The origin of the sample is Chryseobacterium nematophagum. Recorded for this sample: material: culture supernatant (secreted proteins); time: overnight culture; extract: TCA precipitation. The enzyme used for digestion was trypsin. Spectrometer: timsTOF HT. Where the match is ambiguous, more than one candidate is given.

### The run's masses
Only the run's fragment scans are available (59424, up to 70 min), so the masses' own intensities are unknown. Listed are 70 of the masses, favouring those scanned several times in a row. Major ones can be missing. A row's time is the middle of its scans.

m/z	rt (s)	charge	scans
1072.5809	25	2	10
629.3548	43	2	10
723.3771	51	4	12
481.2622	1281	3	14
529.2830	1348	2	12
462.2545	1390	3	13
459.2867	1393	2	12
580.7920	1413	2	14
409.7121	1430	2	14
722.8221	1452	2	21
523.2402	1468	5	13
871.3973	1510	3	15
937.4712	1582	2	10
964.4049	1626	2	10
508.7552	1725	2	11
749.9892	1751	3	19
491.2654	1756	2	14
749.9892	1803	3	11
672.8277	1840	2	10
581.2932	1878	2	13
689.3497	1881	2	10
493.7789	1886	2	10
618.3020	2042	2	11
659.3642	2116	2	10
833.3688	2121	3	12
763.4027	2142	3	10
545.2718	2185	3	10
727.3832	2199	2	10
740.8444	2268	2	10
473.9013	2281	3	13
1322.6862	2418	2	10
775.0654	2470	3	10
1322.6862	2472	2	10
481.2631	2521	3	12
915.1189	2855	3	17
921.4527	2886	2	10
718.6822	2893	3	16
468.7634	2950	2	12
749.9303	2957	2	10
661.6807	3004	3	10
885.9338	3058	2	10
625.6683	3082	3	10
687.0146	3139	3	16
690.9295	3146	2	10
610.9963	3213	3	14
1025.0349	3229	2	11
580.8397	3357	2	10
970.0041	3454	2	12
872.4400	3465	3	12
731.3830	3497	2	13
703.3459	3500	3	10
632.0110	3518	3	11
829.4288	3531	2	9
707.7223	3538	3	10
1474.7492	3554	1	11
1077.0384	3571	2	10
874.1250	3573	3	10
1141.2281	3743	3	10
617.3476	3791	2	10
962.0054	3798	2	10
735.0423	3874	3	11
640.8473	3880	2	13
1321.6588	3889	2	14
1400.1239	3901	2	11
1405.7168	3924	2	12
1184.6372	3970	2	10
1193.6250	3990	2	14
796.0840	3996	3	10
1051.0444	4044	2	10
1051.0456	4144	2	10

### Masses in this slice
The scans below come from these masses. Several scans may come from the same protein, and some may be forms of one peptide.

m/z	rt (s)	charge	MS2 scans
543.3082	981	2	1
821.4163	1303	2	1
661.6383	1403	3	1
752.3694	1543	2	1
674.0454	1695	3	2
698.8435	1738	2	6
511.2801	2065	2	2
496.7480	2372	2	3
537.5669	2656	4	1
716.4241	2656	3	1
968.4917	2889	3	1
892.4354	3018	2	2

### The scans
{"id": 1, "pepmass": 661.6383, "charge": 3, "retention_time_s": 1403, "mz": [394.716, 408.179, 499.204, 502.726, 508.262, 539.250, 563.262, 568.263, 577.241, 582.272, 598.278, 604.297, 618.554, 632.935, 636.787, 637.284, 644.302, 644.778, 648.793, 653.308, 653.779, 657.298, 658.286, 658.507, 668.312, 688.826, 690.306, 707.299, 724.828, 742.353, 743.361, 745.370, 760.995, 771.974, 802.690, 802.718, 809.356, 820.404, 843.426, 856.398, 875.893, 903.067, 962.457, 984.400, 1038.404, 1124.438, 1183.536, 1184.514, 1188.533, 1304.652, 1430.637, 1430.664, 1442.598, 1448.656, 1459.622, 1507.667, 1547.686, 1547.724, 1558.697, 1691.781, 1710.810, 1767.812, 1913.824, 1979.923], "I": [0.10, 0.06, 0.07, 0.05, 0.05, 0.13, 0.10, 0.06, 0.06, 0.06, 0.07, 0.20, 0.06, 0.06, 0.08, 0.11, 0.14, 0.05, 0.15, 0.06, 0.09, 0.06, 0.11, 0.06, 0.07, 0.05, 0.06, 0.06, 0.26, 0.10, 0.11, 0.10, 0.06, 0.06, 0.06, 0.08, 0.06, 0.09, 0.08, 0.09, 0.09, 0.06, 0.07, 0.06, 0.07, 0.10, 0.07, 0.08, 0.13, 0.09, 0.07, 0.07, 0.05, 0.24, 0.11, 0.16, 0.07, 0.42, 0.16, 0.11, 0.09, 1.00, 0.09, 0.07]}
Best hit: SQGYVNQESFTHGSSAQR (prob. 90%)
From: Metalloprotease (D1632_02705, A0A3M7LH80)
Assignments: y10++ 539.250; y13++ 724.828; y7 742.353; y16-NH3++ 875.893; y11-H2O 1188.533; y13-H2O 1430.637; y13 1448.656; y14 1547.724; y15 1710.810; y16 1767.812

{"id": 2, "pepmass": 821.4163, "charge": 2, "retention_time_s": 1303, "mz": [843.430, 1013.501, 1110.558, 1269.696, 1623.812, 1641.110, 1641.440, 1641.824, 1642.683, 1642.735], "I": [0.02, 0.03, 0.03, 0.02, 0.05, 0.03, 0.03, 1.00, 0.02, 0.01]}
Best hit: EAGDVGRPAALQENSK (prob. 60%)
From: Iron-sulfur cluster carrier protein (D1632_06995, A0A3M7LCY6), if the peptide is right
Assignments: y8-NH3 843.430; y12 1269.696; parent 1641.824

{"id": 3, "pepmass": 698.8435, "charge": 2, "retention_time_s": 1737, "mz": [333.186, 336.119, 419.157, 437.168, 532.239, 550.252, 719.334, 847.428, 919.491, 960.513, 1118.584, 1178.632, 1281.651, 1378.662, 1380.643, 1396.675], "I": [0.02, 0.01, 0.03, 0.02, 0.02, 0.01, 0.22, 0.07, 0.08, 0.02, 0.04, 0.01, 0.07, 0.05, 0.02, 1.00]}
Best hit: SMMKPIENYGVK (prob. 60%)
From: Iron-sulfur cluster carrier protein (D1632_06995, A0A3M7LCY6), if the peptide is right
Assignments: y8 919.491; y10 1178.632

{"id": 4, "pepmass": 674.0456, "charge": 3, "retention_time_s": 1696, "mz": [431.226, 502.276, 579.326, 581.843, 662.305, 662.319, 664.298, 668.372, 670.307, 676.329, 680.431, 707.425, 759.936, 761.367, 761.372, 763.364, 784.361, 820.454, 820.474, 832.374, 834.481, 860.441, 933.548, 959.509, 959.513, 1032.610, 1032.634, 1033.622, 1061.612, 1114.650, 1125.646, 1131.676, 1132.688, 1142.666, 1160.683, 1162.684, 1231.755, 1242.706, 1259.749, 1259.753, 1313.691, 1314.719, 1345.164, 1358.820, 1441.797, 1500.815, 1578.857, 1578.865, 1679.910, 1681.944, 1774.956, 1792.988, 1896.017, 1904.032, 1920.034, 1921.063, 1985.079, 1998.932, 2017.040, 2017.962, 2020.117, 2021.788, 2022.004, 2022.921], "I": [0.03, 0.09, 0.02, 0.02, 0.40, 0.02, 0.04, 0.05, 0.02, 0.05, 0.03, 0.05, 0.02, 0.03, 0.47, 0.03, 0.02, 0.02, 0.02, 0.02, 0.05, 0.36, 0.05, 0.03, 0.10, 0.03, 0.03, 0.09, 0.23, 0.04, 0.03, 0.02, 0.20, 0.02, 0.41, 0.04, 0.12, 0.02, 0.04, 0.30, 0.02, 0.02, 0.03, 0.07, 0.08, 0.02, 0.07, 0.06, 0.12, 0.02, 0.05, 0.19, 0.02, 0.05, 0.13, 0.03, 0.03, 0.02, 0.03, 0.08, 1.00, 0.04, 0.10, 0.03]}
Best hit: VQLTHKPSGLVVVC(cam)QQAR (prob. 99%)
From: Peptide chain release factor 1 (prfA, A0A3M7TDR1)
Assignments: y4 502.276; b5 579.326; y5 662.305; parent-NH3+++ 668.372; b6 707.425; b14++ 759.936; y6 761.372; y7 860.441; y8 959.509; a10 1033.622; b10 1061.612; a11 1132.688; b11-H2O 1142.666; b11 1160.683; a12 1231.755; b12 1259.749; y12 1313.691; b13 1358.820; y13 1441.797; y14 1578.857; y15 1679.910; b16 1774.956; y16 1792.988; y17-NH3 1904.032; y17 1921.063; parent 2020.117

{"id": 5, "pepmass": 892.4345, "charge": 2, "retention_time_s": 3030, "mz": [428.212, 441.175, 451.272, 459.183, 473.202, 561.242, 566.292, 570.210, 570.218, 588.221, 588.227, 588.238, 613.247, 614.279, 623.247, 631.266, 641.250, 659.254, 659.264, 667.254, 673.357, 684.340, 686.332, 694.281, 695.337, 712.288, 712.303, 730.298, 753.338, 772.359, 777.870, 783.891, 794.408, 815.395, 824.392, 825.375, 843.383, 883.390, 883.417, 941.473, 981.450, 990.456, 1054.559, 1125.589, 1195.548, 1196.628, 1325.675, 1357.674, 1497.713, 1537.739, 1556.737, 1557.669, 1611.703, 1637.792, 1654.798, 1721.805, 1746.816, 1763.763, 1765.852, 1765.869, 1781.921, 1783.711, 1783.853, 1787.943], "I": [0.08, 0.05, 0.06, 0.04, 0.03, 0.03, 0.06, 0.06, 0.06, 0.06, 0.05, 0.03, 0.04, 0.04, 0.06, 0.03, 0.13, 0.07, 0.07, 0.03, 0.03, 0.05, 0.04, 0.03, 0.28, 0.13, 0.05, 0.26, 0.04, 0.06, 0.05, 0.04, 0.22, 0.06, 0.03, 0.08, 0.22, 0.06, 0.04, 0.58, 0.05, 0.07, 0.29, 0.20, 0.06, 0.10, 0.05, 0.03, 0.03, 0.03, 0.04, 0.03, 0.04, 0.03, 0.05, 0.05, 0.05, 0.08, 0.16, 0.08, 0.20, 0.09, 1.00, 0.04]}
Best hit: AGTGGDEAAIFVEDIYR (prob. 99%)
From: Peptide chain release factor 1 (prfA, A0A3M7TDR1)
Assignments: b6-H2O 441.175; y3 451.272; b6 459.183; y4 566.292; b7-H2O 570.218; b7 588.227; a8 631.266; b8-H2O 641.250; b8 659.264; y5 695.337; b9-H2O 712.288; b9 730.298; y14++ 777.870; y6 794.408; a10 815.395; b10-H2O 825.375; b10 843.383; parent-H2O++ 883.417; y7 941.473; b11 990.456; y8 1054.559; y9 1125.589; y10 1196.628; y11 1325.675; y13 1497.713; y14-NH3 1537.739; y15-H2O 1637.792; parent 1783.853

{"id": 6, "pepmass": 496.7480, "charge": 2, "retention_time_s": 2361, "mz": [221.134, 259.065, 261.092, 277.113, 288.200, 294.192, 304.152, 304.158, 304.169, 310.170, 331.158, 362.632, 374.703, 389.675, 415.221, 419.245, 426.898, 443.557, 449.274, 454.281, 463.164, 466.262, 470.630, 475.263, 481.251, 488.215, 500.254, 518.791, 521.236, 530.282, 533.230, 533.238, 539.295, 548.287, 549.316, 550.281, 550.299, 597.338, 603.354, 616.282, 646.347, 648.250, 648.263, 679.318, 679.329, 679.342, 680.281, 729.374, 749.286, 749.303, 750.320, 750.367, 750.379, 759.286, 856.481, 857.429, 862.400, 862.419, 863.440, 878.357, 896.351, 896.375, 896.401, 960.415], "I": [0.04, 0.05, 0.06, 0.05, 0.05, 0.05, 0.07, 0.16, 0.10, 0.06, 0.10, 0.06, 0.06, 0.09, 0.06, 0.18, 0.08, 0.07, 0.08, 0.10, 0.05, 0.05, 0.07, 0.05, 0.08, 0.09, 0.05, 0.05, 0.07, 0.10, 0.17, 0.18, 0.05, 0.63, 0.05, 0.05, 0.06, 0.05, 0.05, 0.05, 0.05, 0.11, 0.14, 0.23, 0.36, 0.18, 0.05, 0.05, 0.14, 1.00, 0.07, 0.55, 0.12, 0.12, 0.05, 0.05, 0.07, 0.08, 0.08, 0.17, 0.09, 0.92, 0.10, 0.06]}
Best hit: ELAMEMLR (prob. 99%)
From: Peptide chain release factor 1 (prfA, A0A3M7TDR1)
Assignments: y2 288.200; y5-H2O++ 331.158; y3 419.245; y4-H2O 530.282; y4 548.287; y5 679.329; y6 750.367

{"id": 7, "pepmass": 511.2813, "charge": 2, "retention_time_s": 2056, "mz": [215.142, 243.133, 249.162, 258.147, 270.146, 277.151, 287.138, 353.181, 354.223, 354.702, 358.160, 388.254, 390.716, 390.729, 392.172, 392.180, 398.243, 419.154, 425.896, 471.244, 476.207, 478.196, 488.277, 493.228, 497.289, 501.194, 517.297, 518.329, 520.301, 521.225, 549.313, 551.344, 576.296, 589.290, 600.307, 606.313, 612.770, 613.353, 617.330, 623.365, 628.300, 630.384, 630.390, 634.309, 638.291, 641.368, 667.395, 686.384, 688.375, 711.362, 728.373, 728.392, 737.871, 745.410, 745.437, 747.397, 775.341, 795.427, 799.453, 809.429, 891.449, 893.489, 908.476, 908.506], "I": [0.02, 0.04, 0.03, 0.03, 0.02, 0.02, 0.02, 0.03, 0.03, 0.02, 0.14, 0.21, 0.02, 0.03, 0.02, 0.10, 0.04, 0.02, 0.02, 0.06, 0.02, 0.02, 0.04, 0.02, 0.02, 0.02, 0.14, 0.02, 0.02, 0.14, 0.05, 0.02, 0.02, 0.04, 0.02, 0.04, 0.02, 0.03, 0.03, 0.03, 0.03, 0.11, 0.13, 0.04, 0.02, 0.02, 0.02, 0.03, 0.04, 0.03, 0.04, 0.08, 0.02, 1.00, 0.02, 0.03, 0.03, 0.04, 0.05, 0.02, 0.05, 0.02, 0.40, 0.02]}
Best hit: LYDIELQK (prob. 99%)
From: Peptide chain release factor 1 (prfA, A0A3M7TDR1)
Assignments: internal IE 243.133; a2 249.162; y2-NH3 258.147; b2 277.151; internal DIE 358.160; y3 388.254; b3 392.180; internal DIEL 471.244; y4 517.297; internal YDIE 521.225; a5 606.313; y5-NH3 613.353; y5 630.384; b5 634.309; y6-NH3 728.392; y6 745.410; b6 747.397; y7-NH3 891.449; y7 908.476

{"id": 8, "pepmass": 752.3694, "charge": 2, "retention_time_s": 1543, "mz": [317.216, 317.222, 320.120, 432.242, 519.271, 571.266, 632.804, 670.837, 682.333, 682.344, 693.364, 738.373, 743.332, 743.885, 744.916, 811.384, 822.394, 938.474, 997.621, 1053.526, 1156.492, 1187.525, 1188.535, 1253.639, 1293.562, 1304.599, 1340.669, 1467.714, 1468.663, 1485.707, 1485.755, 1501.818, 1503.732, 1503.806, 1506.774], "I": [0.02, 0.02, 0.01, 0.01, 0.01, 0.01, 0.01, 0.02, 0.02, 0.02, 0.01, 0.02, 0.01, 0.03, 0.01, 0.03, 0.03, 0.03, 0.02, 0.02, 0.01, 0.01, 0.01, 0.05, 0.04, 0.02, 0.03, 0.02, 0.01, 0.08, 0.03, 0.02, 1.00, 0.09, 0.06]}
Best hit: YSSLNKEYSDLGK (prob. 99%)
From: Peptide chain release factor 1 (prfA, A0A3M7TDR1)
Assignments: y3 317.216; b3-H2O 320.120; y4 432.242; y5 519.271; y12++ 670.837; y6 682.344; b6 693.364; y7 811.384; b7 822.394; y9 1053.526; b10 1187.525; b10 isotope 1188.535; y11 1253.639; y12 1340.669; parent 1503.732

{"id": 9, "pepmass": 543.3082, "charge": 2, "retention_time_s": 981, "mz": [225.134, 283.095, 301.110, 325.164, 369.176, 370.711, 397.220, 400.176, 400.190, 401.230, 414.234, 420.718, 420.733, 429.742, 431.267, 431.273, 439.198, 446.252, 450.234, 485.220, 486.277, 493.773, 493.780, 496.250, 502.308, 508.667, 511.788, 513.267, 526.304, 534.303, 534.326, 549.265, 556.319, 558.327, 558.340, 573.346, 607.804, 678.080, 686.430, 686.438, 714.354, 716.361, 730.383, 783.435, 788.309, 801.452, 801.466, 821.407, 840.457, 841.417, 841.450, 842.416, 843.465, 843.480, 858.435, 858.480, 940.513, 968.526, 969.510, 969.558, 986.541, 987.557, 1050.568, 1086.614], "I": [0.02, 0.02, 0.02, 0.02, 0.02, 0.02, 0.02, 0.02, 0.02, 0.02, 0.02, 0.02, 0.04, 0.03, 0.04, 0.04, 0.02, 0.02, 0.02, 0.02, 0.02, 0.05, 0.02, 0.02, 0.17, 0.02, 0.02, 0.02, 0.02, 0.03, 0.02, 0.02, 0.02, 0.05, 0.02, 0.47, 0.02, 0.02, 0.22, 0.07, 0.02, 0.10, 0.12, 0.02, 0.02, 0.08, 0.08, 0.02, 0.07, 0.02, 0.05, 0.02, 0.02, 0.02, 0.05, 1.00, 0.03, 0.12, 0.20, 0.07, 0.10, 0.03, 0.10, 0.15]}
Best hit: VQGDIAAQRK (prob. 99%)
From: Peptide chain release factor 1 (prfA, A0A3M7TDR1)
Assignments: b4 400.176; y7++ 401.230; y8-H2O++ 420.733; y8++ 429.742; y3 431.273; y9++ 493.773; y4 502.308; b5 513.267; parent-H2O++ 534.303; y5-NH3 556.319; y5 573.346; y6 686.430; y7-H2O 783.435; y7 801.452; y8-H2O 840.457; y8-NH3 841.450; y8 858.480; y9-H2O 968.526; y9-NH3 969.510; y9 986.541

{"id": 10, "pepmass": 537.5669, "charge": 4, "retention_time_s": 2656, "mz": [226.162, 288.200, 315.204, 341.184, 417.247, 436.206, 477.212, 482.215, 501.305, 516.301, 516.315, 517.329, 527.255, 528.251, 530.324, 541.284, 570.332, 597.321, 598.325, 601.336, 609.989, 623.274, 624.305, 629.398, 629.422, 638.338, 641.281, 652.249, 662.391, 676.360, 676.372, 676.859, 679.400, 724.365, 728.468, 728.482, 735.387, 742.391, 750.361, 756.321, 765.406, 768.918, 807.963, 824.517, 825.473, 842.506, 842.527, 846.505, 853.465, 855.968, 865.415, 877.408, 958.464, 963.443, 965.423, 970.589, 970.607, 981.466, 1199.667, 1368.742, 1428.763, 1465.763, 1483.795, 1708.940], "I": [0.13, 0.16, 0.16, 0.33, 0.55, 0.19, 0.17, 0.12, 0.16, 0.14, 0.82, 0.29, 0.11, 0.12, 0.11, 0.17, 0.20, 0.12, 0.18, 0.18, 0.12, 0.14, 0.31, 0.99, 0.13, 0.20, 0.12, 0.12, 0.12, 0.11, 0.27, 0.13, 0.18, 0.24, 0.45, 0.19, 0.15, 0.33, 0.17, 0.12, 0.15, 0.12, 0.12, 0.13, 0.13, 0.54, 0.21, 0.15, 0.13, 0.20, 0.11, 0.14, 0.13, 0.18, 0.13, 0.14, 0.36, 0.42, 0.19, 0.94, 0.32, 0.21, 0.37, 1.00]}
Best hit: VLLIPKDPADDKNVIVELR (prob. 99%)
From: Peptide chain release factor 1 (prfA, A0A3M7TDR1)
Assignments: y2 288.200; y5++ 315.204; internal PKD 341.184; y3 417.247; y4 516.315; y5 629.398; y12-NH3++ 676.360; y12-NH3++ isotope 676.859; y6 728.468; y13++ 742.391; b15-NH3++ 807.963; y7-NH3 825.473; y7 842.506; y8 970.607; y12 1368.742; y13-H2O 1465.763; y13 1483.795; y15 1708.940

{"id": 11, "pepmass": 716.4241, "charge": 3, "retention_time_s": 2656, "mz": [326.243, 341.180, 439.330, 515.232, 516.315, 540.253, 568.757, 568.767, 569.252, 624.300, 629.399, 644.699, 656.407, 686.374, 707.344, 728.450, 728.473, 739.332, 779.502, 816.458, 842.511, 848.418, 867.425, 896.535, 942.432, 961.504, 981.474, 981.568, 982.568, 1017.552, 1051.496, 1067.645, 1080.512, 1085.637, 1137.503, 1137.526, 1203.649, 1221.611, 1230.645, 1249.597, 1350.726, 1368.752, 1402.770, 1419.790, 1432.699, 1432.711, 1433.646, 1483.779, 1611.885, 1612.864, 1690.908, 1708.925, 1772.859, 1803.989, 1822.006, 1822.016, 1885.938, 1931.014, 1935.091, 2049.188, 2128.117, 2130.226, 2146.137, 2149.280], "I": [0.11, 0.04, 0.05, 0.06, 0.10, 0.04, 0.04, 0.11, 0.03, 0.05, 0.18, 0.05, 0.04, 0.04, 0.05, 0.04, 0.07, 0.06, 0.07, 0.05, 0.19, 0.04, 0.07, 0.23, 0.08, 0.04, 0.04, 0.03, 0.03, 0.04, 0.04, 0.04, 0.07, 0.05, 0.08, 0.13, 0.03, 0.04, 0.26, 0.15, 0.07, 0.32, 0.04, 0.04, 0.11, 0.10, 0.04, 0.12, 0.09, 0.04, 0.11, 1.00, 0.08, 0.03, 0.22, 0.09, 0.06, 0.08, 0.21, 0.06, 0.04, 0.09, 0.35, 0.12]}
The same neutral mass as scan 10, at another charge and at about the same time. The peaks in common include scan 10's y4, y5, y6, y7, y12, y13 and y15.
Best hit: VLLIPKDPADDKNVIVELR (prob. 99%)
From: Peptide chain release factor 1 (prfA, A0A3M7TDR1)
Assignments: b3 326.243; internal PKD 341.180; b4 439.330; y4 516.315; internal PKDPAD 624.300; y5 629.399; y6 728.473; b7 779.502; y7 842.511; y9 1085.637; y12-H2O 1350.726; y12 1368.752; b13-NH3 1402.770; b13 1419.790; y13 1483.779; y14 1611.885; y15-H2O 1690.908; y15 1708.925; y16-H2O 1803.989; y16 1822.006; y17 1935.091

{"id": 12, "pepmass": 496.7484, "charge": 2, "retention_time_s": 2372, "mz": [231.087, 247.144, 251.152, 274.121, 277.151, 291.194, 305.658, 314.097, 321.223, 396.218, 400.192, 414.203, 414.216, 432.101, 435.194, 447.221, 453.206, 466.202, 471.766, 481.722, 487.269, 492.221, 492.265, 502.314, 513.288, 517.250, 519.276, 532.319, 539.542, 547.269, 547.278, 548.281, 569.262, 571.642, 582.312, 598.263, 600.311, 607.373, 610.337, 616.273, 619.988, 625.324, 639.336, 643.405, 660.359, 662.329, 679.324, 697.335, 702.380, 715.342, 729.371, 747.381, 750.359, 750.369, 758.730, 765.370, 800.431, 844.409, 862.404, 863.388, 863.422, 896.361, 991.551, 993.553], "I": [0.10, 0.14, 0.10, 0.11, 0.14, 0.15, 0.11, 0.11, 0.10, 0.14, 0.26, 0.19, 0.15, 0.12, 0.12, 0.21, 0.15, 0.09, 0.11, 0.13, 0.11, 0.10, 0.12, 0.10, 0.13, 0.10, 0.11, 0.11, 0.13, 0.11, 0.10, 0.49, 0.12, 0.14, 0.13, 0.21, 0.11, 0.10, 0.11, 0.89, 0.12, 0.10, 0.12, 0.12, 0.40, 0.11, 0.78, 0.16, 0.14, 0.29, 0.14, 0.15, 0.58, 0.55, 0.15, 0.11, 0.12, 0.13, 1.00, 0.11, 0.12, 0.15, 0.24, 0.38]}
Same precursor as scan 6 and at about the same time. The peaks in common include that scan's y4, y5 and y6.
Best hit: ELAMEMLR (prob. 90%)
From: Peptide chain release factor 1 (prfA, A0A3M7TDR1)
Assignments: y4 548.281; y5 679.324; y6 750.359

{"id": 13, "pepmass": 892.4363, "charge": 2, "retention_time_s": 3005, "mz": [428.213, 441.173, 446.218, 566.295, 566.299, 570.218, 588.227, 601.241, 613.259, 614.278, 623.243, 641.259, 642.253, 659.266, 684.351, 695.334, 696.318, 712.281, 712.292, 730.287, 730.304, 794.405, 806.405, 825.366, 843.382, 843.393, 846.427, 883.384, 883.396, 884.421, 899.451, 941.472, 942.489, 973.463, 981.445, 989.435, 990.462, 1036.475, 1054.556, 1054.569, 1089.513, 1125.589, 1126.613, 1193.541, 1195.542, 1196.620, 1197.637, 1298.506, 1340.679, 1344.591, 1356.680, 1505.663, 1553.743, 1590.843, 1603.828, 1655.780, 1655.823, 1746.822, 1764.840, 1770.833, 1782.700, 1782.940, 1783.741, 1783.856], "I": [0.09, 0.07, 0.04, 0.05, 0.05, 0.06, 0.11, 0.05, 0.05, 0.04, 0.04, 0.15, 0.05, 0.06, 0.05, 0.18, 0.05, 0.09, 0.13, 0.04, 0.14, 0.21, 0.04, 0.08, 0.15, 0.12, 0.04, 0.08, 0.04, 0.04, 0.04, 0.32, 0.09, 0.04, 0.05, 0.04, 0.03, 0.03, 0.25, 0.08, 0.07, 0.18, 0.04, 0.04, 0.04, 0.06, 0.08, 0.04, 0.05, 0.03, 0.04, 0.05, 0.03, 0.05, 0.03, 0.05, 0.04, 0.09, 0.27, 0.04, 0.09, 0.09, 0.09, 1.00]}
Same precursor as scan 5 and at about the same time. The peaks in common include that scan's b11, y4, y5, y6, y7, y8, y9 and y10.
Best hit: AGTGGDEAAIFVEDIYR (prob. 99%)
From: Peptide chain release factor 1 (prfA, A0A3M7TDR1)
Assignments: b6-H2O 441.173; y4 566.295; b7-H2O 570.218; b7 588.227; b8-H2O 641.259; b8 659.266; y5 695.334; b9-H2O 712.292; b9 730.304; y6 794.405; b10-H2O 825.366; b10 843.382; y7 941.472; b11 990.462; y8 1054.556; b12 1089.513; y9 1125.589; y10 1196.620; y15 1655.780; parent 1783.856

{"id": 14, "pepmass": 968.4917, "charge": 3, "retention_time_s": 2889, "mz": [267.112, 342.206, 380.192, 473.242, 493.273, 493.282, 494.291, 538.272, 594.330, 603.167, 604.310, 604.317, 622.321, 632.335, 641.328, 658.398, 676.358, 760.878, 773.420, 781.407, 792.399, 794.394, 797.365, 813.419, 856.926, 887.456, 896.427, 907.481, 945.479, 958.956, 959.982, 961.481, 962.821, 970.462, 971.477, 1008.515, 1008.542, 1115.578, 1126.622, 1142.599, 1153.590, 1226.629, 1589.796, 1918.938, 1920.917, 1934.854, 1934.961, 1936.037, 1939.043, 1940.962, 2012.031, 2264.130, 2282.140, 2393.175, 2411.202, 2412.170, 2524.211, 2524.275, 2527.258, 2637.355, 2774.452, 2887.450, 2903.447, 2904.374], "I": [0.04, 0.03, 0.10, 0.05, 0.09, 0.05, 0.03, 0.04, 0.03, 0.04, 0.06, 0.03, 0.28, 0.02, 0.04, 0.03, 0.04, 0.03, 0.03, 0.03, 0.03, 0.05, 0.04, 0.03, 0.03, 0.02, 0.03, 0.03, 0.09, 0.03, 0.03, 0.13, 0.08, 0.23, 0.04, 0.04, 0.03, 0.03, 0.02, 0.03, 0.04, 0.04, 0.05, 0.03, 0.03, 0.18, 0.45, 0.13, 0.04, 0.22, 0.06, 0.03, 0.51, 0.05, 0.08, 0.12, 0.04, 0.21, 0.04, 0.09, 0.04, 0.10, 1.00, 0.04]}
Best hit: EHILEPGDIQSAIDAAQAVGDDNIQKR (prob. 90%)
From: Metalloprotease (D1632_02705, A0A3M7LH80)
Assignments: b2 267.112; b3 380.192; y8++ 473.242; b4 493.273; internal HILE 493.282; a5 594.330; b5-H2O 604.310; b5 622.321; y5 658.398; y6 773.420; y8 945.479; parent-NH3+++ 962.821; b19-NH3++ 971.477; b20++ 1008.515; y10 1115.578; y11-NH3 1226.629; b15 1589.796; b19-H2O 1940.962; y22-H2O 2264.130; y22 2282.140; y23-H2O 2393.175; y23 2411.202; y24 2524.275; y25 2637.355; y26 2774.452; parent 2903.447

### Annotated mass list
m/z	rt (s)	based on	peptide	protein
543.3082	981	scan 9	VQGDIAAQRK	prfA
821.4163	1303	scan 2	EAGDVGRPAALQENSK (uncertain)	Iron-sulfur cluster carrier protein (A0A3M7LCY6), if the peptide is right
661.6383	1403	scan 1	SQGYVNQESFTHGSSAQR	Metalloprotease (A0A3M7LH80)
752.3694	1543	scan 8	YSSLNKEYSDLGK	prfA
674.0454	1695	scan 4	VQLTHKPSGLVVVC(cam)QQAR	prfA
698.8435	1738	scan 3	SMMKPIENYGVK (uncertain)	Iron-sulfur cluster carrier protein (A0A3M7LCY6), if the peptide is right
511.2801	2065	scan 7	LYDIELQK	prfA
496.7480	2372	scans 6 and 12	ELAMEMLR	prfA
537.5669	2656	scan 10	VLLIPKDPADDKNVIVELR	prfA
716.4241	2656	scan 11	VLLIPKDPADDKNVIVELR	prfA
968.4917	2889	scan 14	EHILEPGDIQSAIDAAQAVGDDNIQKR	Metalloprotease (A0A3M7LH80)
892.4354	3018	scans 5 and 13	AGTGGDEAAIFVEDIYR	prfA

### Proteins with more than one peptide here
- Scans 1 and 14: 2 peptides of Metalloprotease (D1632_02705, A0A3M7LH80). These scans cover residues 218-262 of its 286 residues.
- Scans 4, 5, 6, 7, 8, 9, 10, 11, 12 and 13: 7 peptides of Peptide chain release factor 1 (prfA, A0A3M7TDR1). These scans cover residues 35-47, 101-136, 245-262, 269-276 and 279-296 of its 361 residues.